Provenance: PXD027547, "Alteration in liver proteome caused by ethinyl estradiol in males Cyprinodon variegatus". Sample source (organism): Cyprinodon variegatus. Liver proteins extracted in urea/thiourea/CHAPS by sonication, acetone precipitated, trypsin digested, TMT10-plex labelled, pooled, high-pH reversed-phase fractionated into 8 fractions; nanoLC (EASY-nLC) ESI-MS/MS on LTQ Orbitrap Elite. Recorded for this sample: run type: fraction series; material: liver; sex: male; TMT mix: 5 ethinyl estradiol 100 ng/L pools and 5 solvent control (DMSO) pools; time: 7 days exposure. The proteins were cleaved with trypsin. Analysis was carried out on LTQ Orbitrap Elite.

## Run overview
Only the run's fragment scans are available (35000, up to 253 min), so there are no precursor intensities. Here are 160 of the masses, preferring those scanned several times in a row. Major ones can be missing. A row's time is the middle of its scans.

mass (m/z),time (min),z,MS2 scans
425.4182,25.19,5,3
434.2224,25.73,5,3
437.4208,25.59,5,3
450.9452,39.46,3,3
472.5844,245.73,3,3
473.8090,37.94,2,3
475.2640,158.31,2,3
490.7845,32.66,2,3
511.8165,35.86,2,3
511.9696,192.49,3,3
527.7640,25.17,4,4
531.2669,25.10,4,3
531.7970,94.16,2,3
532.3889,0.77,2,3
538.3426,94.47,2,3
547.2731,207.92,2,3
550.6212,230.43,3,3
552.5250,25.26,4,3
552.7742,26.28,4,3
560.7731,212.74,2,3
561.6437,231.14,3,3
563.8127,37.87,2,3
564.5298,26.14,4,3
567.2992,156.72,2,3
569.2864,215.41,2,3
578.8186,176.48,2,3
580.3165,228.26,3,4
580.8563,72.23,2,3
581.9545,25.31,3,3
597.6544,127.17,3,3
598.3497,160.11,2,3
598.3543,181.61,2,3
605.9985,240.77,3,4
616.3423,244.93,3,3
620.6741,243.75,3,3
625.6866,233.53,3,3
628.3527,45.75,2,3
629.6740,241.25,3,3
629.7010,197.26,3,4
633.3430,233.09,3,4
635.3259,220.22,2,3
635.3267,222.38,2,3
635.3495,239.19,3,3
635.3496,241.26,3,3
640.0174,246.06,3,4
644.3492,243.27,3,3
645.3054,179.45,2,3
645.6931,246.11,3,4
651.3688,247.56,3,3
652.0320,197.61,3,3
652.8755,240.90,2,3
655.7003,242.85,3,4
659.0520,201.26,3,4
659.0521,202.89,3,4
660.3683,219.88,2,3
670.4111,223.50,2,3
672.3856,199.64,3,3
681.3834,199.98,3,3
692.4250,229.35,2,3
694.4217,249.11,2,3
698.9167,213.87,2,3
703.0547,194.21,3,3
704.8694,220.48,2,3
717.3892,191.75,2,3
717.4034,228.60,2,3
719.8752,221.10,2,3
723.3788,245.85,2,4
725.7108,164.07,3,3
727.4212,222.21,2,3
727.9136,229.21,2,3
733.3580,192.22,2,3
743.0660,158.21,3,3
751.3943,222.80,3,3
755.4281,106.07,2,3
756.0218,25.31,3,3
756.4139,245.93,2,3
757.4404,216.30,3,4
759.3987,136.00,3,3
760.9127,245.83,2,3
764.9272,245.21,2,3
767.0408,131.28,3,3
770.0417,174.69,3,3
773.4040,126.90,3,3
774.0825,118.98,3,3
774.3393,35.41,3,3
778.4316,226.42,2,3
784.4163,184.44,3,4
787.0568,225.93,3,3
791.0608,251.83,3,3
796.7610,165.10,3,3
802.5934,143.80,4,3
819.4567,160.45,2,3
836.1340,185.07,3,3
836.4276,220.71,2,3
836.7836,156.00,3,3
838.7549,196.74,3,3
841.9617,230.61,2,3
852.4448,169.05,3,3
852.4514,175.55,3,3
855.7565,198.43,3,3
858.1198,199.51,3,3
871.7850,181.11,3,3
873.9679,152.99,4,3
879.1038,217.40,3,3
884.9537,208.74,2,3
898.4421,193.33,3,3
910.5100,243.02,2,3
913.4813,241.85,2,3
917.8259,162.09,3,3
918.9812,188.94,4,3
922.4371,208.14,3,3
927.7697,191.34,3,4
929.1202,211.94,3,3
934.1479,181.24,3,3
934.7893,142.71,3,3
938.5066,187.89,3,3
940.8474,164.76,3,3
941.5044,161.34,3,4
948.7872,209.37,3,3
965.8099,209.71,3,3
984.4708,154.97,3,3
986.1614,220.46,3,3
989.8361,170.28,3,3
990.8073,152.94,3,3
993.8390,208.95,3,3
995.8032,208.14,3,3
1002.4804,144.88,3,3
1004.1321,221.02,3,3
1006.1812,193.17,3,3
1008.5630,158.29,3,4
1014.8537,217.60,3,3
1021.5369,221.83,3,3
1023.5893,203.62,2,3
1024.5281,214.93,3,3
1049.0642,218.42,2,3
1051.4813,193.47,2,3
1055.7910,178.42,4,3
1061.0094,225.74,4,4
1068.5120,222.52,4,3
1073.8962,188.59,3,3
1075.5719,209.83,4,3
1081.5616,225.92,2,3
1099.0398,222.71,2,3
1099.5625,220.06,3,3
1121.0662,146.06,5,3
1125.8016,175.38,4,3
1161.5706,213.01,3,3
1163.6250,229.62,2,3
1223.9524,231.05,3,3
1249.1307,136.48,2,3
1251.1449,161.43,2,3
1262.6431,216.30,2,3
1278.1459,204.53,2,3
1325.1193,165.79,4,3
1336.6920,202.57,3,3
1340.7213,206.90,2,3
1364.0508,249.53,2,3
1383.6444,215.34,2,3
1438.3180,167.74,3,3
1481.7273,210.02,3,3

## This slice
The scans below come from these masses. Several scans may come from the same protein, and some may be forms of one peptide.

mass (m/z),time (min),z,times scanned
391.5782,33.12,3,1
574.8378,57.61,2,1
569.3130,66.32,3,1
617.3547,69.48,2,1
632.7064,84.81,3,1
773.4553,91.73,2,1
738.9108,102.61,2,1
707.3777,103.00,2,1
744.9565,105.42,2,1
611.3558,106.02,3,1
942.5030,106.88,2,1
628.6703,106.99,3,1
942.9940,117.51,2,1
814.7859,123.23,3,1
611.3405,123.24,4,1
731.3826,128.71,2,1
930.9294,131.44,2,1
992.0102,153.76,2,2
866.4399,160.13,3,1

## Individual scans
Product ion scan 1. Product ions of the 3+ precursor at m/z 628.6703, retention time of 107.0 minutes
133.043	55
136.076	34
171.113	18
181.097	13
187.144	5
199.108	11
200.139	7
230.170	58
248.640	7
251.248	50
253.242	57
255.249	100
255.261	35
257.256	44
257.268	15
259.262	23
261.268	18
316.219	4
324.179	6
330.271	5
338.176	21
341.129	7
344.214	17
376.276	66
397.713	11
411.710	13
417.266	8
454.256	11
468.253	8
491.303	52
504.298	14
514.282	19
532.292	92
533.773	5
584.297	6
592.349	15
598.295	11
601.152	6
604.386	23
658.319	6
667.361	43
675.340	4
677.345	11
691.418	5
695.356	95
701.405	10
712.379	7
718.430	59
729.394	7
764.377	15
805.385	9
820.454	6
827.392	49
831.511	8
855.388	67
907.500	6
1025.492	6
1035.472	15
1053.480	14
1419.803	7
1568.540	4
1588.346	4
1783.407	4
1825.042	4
Candidate sequences:
#1 (tmt)-NTSYC(cam)PTINLDK(tmt)	0.99
From: Large ribosomal subunit protein uL15 (A0A3Q2D335)
Labelled peaks: 376.276 is y1 +K(tmt), 491.303 is y2 +D, 604.386 is y3 +L, 718.430 is y4 +N, 831.511 is y5 +I, 344.214 is b1 +(tmt)-N, 532.292 is b3 +TS, 695.356 is b4 +Y, 855.388 is b5 +C(cam), 1053.480 is b7 +PT, 701.405 is y4-NH3, 514.282 is b3-H2O, 677.345 is b4-H2O, 1035.472 is b7-H2O, 316.219 is a1, 417.266 is a2, 504.298 is a3, 667.361 is a4, 827.392 is a5, 1025.492 is a7, 171.113 is internal PT-CO, 181.097 is internal PT-H2O, 199.108 is internal PT, 133.043 is immonium C(cam), 136.076 is immonium Y, 230.170 is whole tag

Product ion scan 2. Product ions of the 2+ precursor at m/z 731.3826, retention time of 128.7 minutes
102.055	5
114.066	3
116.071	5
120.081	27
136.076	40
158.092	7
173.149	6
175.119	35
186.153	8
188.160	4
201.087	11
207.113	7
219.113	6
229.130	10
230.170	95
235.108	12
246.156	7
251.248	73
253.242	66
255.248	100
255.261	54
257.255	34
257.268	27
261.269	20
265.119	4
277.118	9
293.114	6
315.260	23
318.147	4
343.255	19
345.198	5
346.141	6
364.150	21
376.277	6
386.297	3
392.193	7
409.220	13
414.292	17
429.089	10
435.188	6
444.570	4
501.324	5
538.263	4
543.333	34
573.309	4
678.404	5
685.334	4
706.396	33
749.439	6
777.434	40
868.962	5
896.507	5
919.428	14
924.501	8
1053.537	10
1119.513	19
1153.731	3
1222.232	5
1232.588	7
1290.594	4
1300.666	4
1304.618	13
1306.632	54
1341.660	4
Candidate sequences:
#1 (tmt)-IAEYAFEYAR	0.99
From: Isocitrate dehydrogenase [NAD] subunit, mitochondrial (IDH3A, A0A3Q2C8Y4)
Labelled peaks: 175.119 is y1 +R, 246.156 is y2 +A, 409.220 is y3 +Y, 538.263 is y4 +E, 685.334 is y5 +F, 919.428 is y7 +YA, 1119.513 is y9 +AE, 343.255 is b1 +(tmt)-I, 414.292 is b2 +A, 543.333 is b3 +E, 706.396 is b4 +Y, 777.434 is b5 +A, 924.501 is b6 +F, 1053.537 is b7 +E, 158.092 is y1-NH3, 229.130 is y2-NH3, 392.193 is y3-NH3, 315.260 is a1, 386.297 is a2, 678.404 is a4, 749.439 is a5, 896.507 is a6, 346.141 is internal AEY-H2O, 364.150 is internal AEY, 435.188 is internal AEYA, 102.055 is immonium E, 120.081 is immonium F, 136.076 is immonium Y, 230.170 is whole tag

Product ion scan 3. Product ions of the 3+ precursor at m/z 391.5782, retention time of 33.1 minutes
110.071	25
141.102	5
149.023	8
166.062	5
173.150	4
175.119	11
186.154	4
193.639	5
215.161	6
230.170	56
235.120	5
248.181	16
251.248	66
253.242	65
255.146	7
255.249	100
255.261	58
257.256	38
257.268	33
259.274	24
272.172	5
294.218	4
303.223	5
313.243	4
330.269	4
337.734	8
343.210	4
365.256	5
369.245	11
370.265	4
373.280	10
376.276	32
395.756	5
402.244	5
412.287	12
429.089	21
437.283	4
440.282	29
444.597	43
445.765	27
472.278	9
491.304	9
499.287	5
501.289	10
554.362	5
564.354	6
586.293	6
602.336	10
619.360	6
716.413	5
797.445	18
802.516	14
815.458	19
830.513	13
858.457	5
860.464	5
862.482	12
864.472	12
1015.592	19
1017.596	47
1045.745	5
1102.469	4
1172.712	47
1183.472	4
Candidate sequences: no confident match

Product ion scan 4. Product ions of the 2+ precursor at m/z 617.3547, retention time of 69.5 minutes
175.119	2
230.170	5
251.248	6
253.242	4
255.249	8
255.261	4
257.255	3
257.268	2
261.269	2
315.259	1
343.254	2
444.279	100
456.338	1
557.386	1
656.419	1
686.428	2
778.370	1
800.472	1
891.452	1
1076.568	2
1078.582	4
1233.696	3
Candidate sequences:
#1 (tmt)-LITENASTR	0.90
From: Isocitrate dehydrogenase [NAD] subunit, mitochondrial (IDH3A, A0A3Q2C8Y4)
Labelled peaks: 175.119 is y1 +R, 778.370 is y7, 891.452 is y8 +I, 343.254 is b1 +(tmt)-L, 456.338 is b2 +I, 557.386 is b3 +T, 686.428 is b4 +E, 800.472 is b5 +N, 315.259 is a1, 1233.696 is prec, 230.170 is whole tag

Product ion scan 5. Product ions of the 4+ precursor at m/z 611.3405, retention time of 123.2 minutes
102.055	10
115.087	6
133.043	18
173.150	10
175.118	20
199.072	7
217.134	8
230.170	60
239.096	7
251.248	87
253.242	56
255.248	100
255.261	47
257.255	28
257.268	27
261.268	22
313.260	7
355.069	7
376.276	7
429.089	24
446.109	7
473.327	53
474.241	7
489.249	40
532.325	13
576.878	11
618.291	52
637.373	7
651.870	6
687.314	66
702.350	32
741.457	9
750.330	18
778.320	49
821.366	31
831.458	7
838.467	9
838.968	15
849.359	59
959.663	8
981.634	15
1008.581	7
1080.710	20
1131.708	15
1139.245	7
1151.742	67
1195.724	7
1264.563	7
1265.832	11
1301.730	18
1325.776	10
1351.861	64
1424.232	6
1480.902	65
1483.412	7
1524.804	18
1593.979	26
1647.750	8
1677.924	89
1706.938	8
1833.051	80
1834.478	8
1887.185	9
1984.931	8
Candidate sequences:
#1 (tmt)-GSDEC(cam)AIESIAVAARPIPK(tmt)	0.99
From: Dipeptidyl peptidase 1 (A0A3Q2G0X3)
Labelled peaks: 376.276 is y1 +K(tmt), 473.327 is y2 +P, 981.634 is y7, 1080.710 is y8 +V, 1151.742 is y9 +A, 1351.861 is y11 +SI, 1480.902 is y12 +E, 1593.979 is y13 +I, 489.249 is b3 +(tmt)-GSD, 618.291 is b4 +E, 778.320 is b5 +C(cam), 849.359 is b6 +A, 750.330 is a5, 821.366 is a6, 102.055 is immonium E, 133.043 is immonium C(cam), 230.170 is whole tag
Probable co-eluting peptide: (tmt)-EDLDLEK(tmt)PFLR (3+), giving 175.118 is y1, 474.241 is b2, 532.325 is y4, 702.350 is b4, 1131.708 is y7, 1301.730 is b7

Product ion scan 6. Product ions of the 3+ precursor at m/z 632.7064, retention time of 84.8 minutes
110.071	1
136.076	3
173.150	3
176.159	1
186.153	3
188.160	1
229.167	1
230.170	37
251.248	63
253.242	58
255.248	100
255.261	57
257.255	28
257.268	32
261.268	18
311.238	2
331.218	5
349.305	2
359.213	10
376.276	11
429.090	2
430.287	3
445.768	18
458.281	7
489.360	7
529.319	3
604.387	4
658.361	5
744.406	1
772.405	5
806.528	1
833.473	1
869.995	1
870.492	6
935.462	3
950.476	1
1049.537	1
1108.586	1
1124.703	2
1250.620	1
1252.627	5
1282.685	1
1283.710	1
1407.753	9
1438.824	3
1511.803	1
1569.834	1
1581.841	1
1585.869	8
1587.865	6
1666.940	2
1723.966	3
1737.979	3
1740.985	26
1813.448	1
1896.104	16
Candidate sequences:
#1 (tmt)-EVAENYK(tmt)DIK(tmt)	0.90
From: Isocitrate dehydrogenase [NAD] subunit, mitochondrial (IDH3A, A0A3Q2C8Y4)
Labelled peaks: 376.276 is y1 +K(tmt), 489.360 is y2 +I, 604.387 is y3 +D, 1124.703 is y5 +YK(tmt), 1438.824 is y8 +AEN, 359.213 is b1 +(tmt)-E, 458.281 is b2 +V, 529.319 is b3 +A, 658.361 is b4 +E, 772.405 is b5 +N, 935.462 is b6 +Y, 1407.753 is b8 +K(tmt)D, 331.218 is a1, 430.287 is a2, 744.406 is a5, 1896.104 is prec, 136.076 is immonium Y, 230.170 is whole tag

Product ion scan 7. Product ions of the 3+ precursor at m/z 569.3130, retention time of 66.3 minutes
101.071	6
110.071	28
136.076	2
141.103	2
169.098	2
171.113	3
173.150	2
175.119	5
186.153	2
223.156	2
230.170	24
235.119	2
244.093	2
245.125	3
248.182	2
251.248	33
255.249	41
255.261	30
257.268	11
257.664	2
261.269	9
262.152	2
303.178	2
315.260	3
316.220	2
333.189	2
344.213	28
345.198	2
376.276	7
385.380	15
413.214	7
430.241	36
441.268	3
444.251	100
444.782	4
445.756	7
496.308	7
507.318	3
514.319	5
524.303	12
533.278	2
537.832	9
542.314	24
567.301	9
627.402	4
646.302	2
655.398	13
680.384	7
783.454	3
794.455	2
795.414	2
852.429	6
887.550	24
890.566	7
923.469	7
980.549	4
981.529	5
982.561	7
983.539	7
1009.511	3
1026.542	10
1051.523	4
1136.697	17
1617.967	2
Candidate sequences:
#1 (tmt)-NPTLQAGDIHPASR	0.99
From: Claudin 2 (A0A3Q2FED5)
Labelled peaks: 175.119 is y1 +R, 262.152 is y2 +S, 333.189 is y3 +A, 430.241 is y4 +P, 567.301 is y5 +H, 680.384 is y6 +I, 795.414 is y7 +D, 852.429 is y8 +G, 923.469 is y9 +A, 1051.523 is y10 +Q, 344.213 is b1 +(tmt)-N, 441.268 is b2 +P, 542.314 is b3 +T, 655.398 is b4 +L, 783.454 is b5 +Q, 1026.542 is b8 +AGD, 245.125 is y2-NH3, 413.214 is y4-NH3, 524.303 is b3-H2O, 1009.511 is b8-NH3, 316.220 is a1, 514.319 is a3, 627.402 is a4, 244.093 is internal AGD, 101.071 is immonium Q, 110.071 is immonium H, 230.170 is whole tag

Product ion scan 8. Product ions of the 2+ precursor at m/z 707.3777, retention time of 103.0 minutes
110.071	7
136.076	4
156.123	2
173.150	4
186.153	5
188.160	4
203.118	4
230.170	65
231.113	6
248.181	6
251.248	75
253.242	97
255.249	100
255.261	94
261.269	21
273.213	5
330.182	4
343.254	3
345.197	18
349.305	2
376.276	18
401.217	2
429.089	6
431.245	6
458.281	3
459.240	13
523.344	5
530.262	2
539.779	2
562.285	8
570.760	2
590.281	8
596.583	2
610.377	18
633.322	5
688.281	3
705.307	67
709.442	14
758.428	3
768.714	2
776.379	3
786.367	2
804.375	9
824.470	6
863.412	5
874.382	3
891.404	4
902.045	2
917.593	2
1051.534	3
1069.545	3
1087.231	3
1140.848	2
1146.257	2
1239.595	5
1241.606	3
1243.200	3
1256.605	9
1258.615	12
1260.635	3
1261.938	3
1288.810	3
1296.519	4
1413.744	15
Candidate sequences:
#1 (tmt)-DNMDVSFK(tmt)	0.99
From: UDP-glucuronosyltransferase (A0A3Q2D3P6)
Labelled peaks: 376.276 is y1 +K(tmt), 523.344 is y2 +F, 610.377 is y3 +S, 709.442 is y4 +V, 824.470 is y5 +D, 1069.545 is y7 +NM, 345.197 is b1 +(tmt)-D, 459.240 is b2 +N, 590.281 is b3 +M, 705.307 is b4 +D, 804.375 is b5 +V, 891.404 is b6 +S, 688.281 is b4-NH3, 786.367 is b5-H2O, 874.382 is b6-NH3, 431.245 is a2, 562.285 is a3, 776.379 is a5, 863.412 is a6, 1413.744 is prec, 230.170 is whole tag

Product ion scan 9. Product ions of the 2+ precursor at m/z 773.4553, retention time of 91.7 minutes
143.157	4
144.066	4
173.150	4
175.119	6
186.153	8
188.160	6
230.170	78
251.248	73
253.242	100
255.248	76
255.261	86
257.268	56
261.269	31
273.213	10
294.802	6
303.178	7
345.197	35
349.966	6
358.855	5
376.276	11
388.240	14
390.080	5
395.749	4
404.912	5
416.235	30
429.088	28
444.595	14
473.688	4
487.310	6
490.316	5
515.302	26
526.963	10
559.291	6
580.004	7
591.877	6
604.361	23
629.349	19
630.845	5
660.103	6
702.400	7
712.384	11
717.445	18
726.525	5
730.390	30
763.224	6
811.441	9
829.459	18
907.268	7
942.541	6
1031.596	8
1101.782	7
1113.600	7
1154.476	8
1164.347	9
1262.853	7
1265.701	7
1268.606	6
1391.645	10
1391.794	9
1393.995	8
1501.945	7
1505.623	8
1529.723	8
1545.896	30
Candidate sequences:
#1 (tmt)-DAVNTVINNK(tmt)	0.99
From: UDP-glucuronosyltransferase (A0A3Q2D3P6)
Labelled peaks: 376.276 is y1 +K(tmt), 490.316 is y2 +N, 604.361 is y3 +N, 717.445 is y4 +I, 1031.596 is y7 +NTV, 345.197 is b1 +(tmt)-D, 416.235 is b2 +A, 515.302 is b3 +V, 629.349 is b4 +N, 730.390 is b5 +T, 829.459 is b6 +V, 942.541 is b7 +I, 712.384 is b5-H2O, 811.441 is b6-H2O, 388.240 is a2, 487.310 is a3, 702.400 is a5, 1545.896 is prec, 230.170 is whole tag

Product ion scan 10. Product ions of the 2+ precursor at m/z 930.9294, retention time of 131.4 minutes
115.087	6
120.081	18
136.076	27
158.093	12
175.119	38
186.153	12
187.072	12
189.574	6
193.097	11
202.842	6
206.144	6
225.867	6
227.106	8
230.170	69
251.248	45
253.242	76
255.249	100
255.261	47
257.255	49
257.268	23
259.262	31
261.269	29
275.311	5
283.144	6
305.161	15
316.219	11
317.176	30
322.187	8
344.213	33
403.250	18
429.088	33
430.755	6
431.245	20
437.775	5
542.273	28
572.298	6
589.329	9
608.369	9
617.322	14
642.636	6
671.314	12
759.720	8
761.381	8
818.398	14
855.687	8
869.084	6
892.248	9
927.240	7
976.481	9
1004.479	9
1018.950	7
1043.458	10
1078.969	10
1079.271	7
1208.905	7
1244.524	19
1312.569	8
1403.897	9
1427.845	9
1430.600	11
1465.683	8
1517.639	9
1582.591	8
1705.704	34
Candidate sequences:
#1 (tmt)-NSWGSGWGEEGYFR	0.99
From: Dipeptidyl peptidase 1 (A0A3Q2G0X3)
Labelled peaks: 175.119 is y1 +R, 322.187 is y2 +F, 542.273 is y4 +GY, 671.314 is y5 +E, 1043.458 is y8 +WGE, 1244.524 is y11 +GSG, 1430.600 is y12 +W, 1517.639 is y13 +S, 344.213 is b1 +(tmt)-N, 431.245 is b2 +S, 617.322 is b3 +W, 761.381 is b5 +GS, 818.398 is b6 +G, 1004.479 is b7 +W, 158.093 is y1-NH3, 305.161 is y2-NH3, 316.219 is a1, 403.250 is a2, 589.329 is a3, 976.481 is a7, 120.081 is immonium F, 136.076 is immonium Y, 230.170 is whole tag

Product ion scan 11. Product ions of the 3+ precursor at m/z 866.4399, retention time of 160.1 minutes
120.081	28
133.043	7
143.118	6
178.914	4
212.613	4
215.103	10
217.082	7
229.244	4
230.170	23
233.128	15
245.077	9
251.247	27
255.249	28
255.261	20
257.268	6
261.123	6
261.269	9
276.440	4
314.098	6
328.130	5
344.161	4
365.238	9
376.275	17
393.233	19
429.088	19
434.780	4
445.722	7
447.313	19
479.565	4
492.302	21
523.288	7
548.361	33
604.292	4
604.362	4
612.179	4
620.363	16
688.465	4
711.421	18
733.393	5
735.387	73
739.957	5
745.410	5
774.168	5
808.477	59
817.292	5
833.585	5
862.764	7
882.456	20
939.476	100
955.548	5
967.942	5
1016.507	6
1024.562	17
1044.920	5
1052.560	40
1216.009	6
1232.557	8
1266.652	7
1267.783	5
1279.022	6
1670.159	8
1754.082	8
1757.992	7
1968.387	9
Candidate sequences:
#1 (tmt)-YVQDFGIVDESC(cam)FPYTAK(tmt)	0.99
From: Dipeptidyl peptidase 1 (A0A3Q2G0X3)
Labelled peaks: 376.275 is y1 +K(tmt), 447.313 is y2 +A, 548.361 is y3 +T, 711.421 is y4 +Y, 808.477 is y5 +P, 955.548 is y6 +F, 393.233 is b1 +(tmt)-Y, 492.302 is b2 +V, 620.363 is b3 +Q, 735.387 is b4 +D, 882.456 is b5 +F, 939.476 is b6 +G, 1052.560 is b7 +I, 1266.652 is b9 +VD, 365.238 is a1, 1024.562 is a7, 215.103 is internal VD, 217.082 is internal ES, 233.128 is internal PY-CO, 245.077 is internal DE, 261.123 is internal PY, 120.081 is immonium F, 133.043 is immonium C(cam), 230.170 is whole tag

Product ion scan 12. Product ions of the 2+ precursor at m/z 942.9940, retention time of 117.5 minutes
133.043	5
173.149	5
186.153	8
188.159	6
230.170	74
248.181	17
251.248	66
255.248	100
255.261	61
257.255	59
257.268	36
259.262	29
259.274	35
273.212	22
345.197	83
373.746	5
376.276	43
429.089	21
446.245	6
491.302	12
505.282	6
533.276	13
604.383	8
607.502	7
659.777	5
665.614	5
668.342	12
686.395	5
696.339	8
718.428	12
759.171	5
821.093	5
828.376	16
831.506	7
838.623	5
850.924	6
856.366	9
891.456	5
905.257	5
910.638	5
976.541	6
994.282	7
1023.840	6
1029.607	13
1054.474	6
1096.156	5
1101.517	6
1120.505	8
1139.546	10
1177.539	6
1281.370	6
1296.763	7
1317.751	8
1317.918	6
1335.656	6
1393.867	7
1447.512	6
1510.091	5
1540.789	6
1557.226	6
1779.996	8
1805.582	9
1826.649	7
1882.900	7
Against scan 1, this peptide measures about 0.98 Da heavier. Recurring here: scan 1's y1, y2, y3, y4 and y5. Moved by the same mass: scan 1's b1 to 345.197, b3 to 533.276, b4 to 696.339, b5 to 856.366, b7 to 1054.474.
Candidate sequences:
#1 (tmt)-N(deam)TSYC(cam)PTINLDK(tmt)	0.99
From: Large ribosomal subunit protein uL15 (A0A3Q2D335)
Labelled peaks: 376.276 is y1 +K(tmt), 491.302 is y2 +D, 604.383 is y3 +L, 718.428 is y4 +N, 831.506 is y5 +I, 1029.607 is y7 +PT, 1540.789 is y11, 345.197 is b1 +(tmt)-N(deam), 446.245 is b2 +T, 533.276 is b3 +S, 696.339 is b4 +Y, 856.366 is b5 +C(cam), 1054.474 is b7 +PT, 668.342 is y9-NH3++, 505.282 is a3, 828.376 is a5, 133.043 is immonium C(cam), 230.170 is whole tag

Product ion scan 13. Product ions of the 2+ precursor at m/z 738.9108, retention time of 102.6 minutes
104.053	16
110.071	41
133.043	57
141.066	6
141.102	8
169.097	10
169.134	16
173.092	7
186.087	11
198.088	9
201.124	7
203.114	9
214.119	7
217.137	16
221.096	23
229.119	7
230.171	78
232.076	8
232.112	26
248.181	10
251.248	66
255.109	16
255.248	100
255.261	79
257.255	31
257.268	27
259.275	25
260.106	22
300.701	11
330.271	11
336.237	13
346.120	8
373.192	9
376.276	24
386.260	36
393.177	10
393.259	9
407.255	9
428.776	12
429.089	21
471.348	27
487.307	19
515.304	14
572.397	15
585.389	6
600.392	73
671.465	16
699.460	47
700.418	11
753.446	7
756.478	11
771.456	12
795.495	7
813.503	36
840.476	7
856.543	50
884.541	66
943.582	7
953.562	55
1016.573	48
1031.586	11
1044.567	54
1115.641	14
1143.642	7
Candidate sequences:
#1 IK(tmt)EVGGAC(cam)VLMA	0.99
From: Large ribosomal subunit protein uL15 (A0A3Q2D335)
Labelled peaks: 221.096 is y2 +MA, 471.348 is b2 +IK(tmt), 600.392 is b3 +E, 699.460 is b4 +V, 756.478 is b5 +G, 813.503 is b6 +G, 407.255 is b6++, 884.541 is b7 +A, 1044.567 is b8 +C(cam), 1143.642 is b9 +V, 795.495 is b6-H2O, 572.397 is a3, 671.465 is a4, 856.543 is a7, 1016.573 is a8, 1115.641 is a9, 186.087 is internal GGA, 214.119 is internal VGG, 346.120 is internal GGAC(cam), 373.192 is internal C(cam)VL, 104.053 is immonium M, 133.043 is immonium C(cam), 230.171 is whole tag

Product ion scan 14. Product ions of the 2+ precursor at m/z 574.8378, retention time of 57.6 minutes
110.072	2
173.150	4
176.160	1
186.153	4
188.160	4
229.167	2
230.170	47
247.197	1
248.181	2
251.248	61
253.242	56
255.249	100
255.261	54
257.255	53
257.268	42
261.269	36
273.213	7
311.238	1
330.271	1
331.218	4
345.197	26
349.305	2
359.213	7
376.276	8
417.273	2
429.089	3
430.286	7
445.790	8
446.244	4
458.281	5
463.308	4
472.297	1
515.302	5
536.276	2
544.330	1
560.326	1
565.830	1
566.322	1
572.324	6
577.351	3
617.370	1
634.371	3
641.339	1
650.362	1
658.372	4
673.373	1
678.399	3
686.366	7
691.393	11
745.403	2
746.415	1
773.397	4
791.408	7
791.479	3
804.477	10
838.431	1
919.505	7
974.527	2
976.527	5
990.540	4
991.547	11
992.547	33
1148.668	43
Candidate sequences:
#1 (tmt)-DLGGNSK(tmt)	0.90
From: Isocitrate dehydrogenase [NAD] subunit, mitochondrial (IDH3A, A0A3Q2C8Y4)
Labelled peaks: 376.276 is y1 +K(tmt), 463.308 is y2 +S, 577.351 is y3 +N, 634.371 is y4 +G, 691.393 is y5 +G, 804.477 is y6 +L, 345.197 is b1 +(tmt)-D, 458.281 is b2 +L, 515.302 is b3 +G, 572.324 is b4 +G, 686.366 is b5 +N, 773.397 is b6 +S, 560.326 is y3-NH3, 430.286 is a2, 544.330 is a4, 658.372 is a5, 745.403 is a6, 565.830 is prec-H2O++, 566.322 is prec-NH3++, 1148.668 is prec, 230.170 is whole tag

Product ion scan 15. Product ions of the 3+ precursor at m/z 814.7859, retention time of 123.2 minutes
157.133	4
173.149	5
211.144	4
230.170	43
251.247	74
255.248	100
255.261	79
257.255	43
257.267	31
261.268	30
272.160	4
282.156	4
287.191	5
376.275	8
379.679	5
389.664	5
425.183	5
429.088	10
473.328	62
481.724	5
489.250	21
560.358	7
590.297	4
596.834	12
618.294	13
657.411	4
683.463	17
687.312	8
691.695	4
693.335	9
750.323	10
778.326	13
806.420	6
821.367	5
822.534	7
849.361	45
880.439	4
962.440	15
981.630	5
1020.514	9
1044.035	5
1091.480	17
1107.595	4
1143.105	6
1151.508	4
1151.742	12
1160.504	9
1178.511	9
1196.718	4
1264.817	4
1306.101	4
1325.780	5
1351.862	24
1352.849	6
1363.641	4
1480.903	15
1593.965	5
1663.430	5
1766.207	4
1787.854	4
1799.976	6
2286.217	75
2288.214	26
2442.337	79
Same neutral mass as scan 5, in a different charge state and at about the same time. Shared peaks include scan 5's b6, y1, y2, y7, y9, y11, y12 and y13.
Candidate sequences:
#1 (tmt)-GSDEC(cam)AIESIAVAARPIPK(tmt)	0.99
From: Dipeptidyl peptidase 1 (A0A3Q2G0X3)
Labelled peaks: 376.275 is y1 +K(tmt), 473.328 is y2 +P, 683.463 is y4 +PI, 981.630 is y7 +AAR, 1151.742 is y9 +AV, 1264.817 is y10 +I, 1351.862 is y11 +S, 1480.903 is y12 +E, 1593.965 is y13 +I, 287.191 is b1 +(tmt)-G, 489.250 is b3 +SD, 618.294 is b4 +E, 778.326 is b5 +C(cam), 849.361 is b6 +A, 962.440 is b7 +I, 1091.480 is b8 +E, 1178.511 is b9 +S, 880.439 is b15++, 822.534 is y5-NH3, 1160.504 is b9-H2O, 590.297 is a4, 750.323 is a5, 821.367 is a6, 2442.337 is prec, 272.160 is internal SIA, 230.170 is whole tag

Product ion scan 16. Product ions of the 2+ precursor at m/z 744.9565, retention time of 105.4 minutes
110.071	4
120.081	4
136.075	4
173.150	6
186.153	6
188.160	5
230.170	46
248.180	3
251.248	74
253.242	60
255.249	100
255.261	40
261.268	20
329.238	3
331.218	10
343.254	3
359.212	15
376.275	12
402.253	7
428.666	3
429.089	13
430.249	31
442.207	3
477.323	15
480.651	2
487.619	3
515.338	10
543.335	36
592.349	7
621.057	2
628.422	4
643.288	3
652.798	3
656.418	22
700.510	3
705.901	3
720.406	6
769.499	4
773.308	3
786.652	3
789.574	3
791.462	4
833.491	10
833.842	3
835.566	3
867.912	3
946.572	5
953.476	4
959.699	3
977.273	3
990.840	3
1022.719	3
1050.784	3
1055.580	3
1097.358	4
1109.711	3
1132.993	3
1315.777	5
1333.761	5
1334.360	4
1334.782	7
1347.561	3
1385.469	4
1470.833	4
Candidate sequences:
#1 (tmt)-EAIILQDTK(tmt)	0.98
From: Solute carrier family 22 member 6 (A0A3Q2E722)
Labelled peaks: 376.275 is y1 +K(tmt), 477.323 is y2 +T, 592.349 is y3 +D, 720.406 is y4 +Q, 833.491 is y5 +L, 946.572 is y6 +I, 359.212 is b1 +(tmt)-E, 430.249 is b2 +A, 543.335 is b3 +I, 656.418 is b4 +I, 769.499 is b5 +L, 331.218 is a1, 402.253 is a2, 515.338 is a3, 628.422 is a4, 230.170 is whole tag

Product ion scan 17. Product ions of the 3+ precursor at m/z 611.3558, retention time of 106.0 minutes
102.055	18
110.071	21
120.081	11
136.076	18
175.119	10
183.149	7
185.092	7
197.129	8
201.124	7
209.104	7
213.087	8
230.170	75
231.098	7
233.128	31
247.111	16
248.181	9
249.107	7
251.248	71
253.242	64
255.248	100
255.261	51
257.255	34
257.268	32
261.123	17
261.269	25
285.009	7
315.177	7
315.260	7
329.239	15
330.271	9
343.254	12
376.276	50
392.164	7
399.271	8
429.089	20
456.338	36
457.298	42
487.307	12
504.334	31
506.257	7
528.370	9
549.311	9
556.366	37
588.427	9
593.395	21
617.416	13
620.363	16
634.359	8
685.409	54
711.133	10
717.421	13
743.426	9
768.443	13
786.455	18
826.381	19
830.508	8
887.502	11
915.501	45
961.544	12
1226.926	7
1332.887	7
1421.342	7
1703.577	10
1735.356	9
Candidate sequences:
#1 (tmt)-VQVETEVSNLQK(tmt)	0.99
From: COP9 constitutive photomorphogenic homolog subunit 7A (A0A3Q2DJ05)
Labelled peaks: 376.276 is y1 +K(tmt), 504.334 is y2 +Q, 617.416 is y3 +L, 329.239 is b1 +(tmt)-V, 457.298 is b2 +Q, 556.366 is b3 +V, 685.409 is b4 +E, 786.455 is b5 +T, 915.501 is b6 +E, 487.307 is y2-NH3, 768.443 is b5-H2O, 528.370 is a3, 887.502 is a6, 102.055 is immonium E, 230.170 is whole tag

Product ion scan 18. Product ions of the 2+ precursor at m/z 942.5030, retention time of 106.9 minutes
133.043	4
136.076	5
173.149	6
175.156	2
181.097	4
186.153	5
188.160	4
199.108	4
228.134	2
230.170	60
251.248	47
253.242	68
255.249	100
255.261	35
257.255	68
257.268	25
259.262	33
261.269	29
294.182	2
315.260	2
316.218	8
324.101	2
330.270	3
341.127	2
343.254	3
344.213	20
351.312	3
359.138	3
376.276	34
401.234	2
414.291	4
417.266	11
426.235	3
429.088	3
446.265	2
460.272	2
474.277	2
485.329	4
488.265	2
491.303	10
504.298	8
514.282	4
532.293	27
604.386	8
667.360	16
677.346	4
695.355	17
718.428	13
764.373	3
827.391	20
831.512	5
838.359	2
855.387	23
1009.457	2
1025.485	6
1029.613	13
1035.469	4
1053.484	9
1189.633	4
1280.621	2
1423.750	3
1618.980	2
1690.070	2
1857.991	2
The same neutral mass as scan 1, at another charge and at about the same time. The peaks in common include scan 1's b4, b5, b7, y1, y2, y3, y4 and y5.
Candidate sequences:
#1 (tmt)-NTSYC(cam)PTINLDK(tmt)	0.99
From: Large ribosomal subunit protein uL15 (A0A3Q2D335)
Labelled peaks: 376.276 is y1 +K(tmt), 491.303 is y2 +D, 604.386 is y3 +L, 718.428 is y4 +N, 831.512 is y5 +I, 1029.613 is y7 +PT, 1189.633 is y8 +C(cam), 344.213 is b1 +(tmt)-N, 532.293 is b3 +TS, 695.355 is b4 +Y, 855.387 is b5 +C(cam), 1053.484 is b7 +PT, 1280.621 is b9 +IN, 474.277 is y2-NH3, 514.282 is b3-H2O, 677.346 is b4-H2O, 838.359 is b5-NH3, 1035.469 is b7-H2O, 316.218 is a1, 417.266 is a2, 504.298 is a3, 667.360 is a4, 827.391 is a5, 1025.485 is a7, 341.127 is internal C(cam)PT-H2O, 359.138 is internal C(cam)PT, 426.235 is internal PTIN, 133.043 is immonium C(cam), 136.076 is immonium Y, 230.170 is whole tag

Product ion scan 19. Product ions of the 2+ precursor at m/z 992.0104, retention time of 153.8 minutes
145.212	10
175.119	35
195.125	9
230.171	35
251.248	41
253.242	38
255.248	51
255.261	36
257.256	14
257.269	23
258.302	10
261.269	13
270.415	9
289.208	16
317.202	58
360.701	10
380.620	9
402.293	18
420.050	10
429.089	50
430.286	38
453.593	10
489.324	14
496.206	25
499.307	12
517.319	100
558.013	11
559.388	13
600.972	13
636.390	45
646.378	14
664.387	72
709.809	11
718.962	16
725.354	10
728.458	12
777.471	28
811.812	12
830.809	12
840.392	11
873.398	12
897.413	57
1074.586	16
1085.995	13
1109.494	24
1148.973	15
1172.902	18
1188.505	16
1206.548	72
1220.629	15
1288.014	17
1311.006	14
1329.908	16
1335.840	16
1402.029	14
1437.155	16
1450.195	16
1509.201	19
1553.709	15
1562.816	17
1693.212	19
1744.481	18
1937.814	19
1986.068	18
Candidate sequences:
#1 (tmt)-SISFIPPDGEYELMR	0.99
From: Adaptor related protein complex 2 subunit mu 1a (A0A3Q2EHQ2)
Labelled peaks: 175.119 is y1 +R, 840.392 is y6, 897.413 is y7 +G, 1109.494 is y9 +PD, 1206.548 is y10 +P, 317.202 is b1 +(tmt)-S, 430.286 is b2 +I, 517.319 is b3 +S, 664.387 is b4 +F, 777.471 is b5 +I, 499.307 is b3-H2O, 646.378 is b4-H2O, 289.208 is a1, 402.293 is a2, 489.324 is a3, 636.390 is a4, 496.206 is internal PPDGE, 230.171 is whole tag

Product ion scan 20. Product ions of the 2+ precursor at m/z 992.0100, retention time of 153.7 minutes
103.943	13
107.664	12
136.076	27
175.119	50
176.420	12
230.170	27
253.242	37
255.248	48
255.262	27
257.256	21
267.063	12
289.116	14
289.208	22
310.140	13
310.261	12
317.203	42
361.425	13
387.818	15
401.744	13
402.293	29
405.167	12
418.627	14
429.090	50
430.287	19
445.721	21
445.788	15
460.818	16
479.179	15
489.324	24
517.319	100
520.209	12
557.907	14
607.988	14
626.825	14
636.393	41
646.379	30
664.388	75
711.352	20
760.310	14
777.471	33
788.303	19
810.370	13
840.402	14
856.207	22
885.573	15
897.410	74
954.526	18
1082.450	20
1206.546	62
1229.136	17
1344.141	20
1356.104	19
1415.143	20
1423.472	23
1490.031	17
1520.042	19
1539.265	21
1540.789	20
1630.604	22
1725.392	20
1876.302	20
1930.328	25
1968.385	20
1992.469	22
Same precursor as scan 19 and at about the same time. The peaks in common include that scan's b1, b2, b3, b4, b5, y1, y7 and y10.
Candidate sequences:
#1 (tmt)-SISFIPPDGEYELMR	0.99
From: Adaptor related protein complex 2 subunit mu 1a (A0A3Q2EHQ2)
Labelled peaks: 175.119 is y1 +R, 711.352 is y5, 897.410 is y7 +GE, 1206.546 is y10 +PPD, 317.203 is b1 +(tmt)-S, 430.287 is b2 +I, 517.319 is b3 +S, 664.388 is b4 +F, 777.471 is b5 +I, 646.379 is b4-H2O, 289.208 is a1, 402.293 is a2, 489.324 is a3, 636.393 is a4, 310.140 is internal PPD, 479.179 is internal GEYE, 136.076 is immonium Y, 230.170 is whole tag

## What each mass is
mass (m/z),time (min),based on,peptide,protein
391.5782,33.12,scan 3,unknown,-
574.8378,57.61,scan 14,(tmt)-DLGGNSK(tmt),IDH3A
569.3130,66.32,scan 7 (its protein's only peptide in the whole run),(tmt)-NPTLQAGDIHPASR,Claudin 2 (A0A3Q2FED5) (rests on one peptide)
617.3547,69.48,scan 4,(tmt)-LITENASTR,IDH3A
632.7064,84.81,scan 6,(tmt)-EVAENYK(tmt)DIK(tmt),IDH3A
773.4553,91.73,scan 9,(tmt)-DAVNTVINNK(tmt),UDP-glucuronosyltransferase (A0A3Q2D3P6)
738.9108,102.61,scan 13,IK(tmt)EVGGAC(cam)VLMA,Large ribosomal subunit protein uL15 (A0A3Q2D335)
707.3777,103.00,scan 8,(tmt)-DNMDVSFK(tmt),UDP-glucuronosyltransferase (A0A3Q2D3P6)
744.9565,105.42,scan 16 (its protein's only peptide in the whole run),(tmt)-EAIILQDTK(tmt),Solute carrier family 22 member 6 (A0A3Q2E722) (rests on one peptide)
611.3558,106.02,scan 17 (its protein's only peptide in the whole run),(tmt)-VQVETEVSNLQK(tmt),COP9 constitutive photomorphogenic homolog subunit 7A (A0A3Q2DJ05) (rests on one peptide)
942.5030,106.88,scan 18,(tmt)-NTSYC(cam)PTINLDK(tmt),Large ribosomal subunit protein uL15 (A0A3Q2D335)
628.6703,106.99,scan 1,(tmt)-NTSYC(cam)PTINLDK(tmt),Large ribosomal subunit protein uL15 (A0A3Q2D335)
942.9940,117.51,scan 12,(tmt)-N(deam)TSYC(cam)PTINLDK(tmt),Large ribosomal subunit protein uL15 (A0A3Q2D335)
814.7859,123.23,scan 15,(tmt)-GSDEC(cam)AIESIAVAARPIPK(tmt),Dipeptidyl peptidase 1 (A0A3Q2G0X3)
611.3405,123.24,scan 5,(tmt)-GSDEC(cam)AIESIAVAARPIPK(tmt),Dipeptidyl peptidase 1 (A0A3Q2G0X3)
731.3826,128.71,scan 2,(tmt)-IAEYAFEYAR,IDH3A
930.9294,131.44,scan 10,(tmt)-NSWGSGWGEEGYFR,Dipeptidyl peptidase 1 (A0A3Q2G0X3)
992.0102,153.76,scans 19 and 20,(tmt)-SISFIPPDGEYELMR,Adaptor related protein complex 2 subunit mu 1a (A0A3Q2EHQ2)
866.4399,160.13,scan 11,(tmt)-YVQDFGIVDESC(cam)FPYTAK(tmt),Dipeptidyl peptidase 1 (A0A3Q2G0X3)

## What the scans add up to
- Scans 1, 12, 13 and 18: 2 peptides of Large ribosomal subunit protein uL15 (A0A3Q2D335). These scans cover residues 66-77 and 137-148 of its 148 residues.
- Scans 2, 4, 6 and 14: 4 peptides of Isocitrate dehydrogenase [NAD] subunit, mitochondrial (IDH3A, A0A3Q2C8Y4). These scans cover residues 170-188, 217-226 and 344-350 of its 366 residues.
- Scans 5, 10, 11 and 15: 3 peptides of Dipeptidyl peptidase 1 (A0A3Q2G0X3). These scans cover residues 302-319, 419-432 and 436-454 of its 455 residues.
- Scans 8 and 9: 2 peptides of UDP-glucuronosyltransferase (A0A3Q2D3P6). These scans cover residues 117-124 and 426-435 of its 529 residues.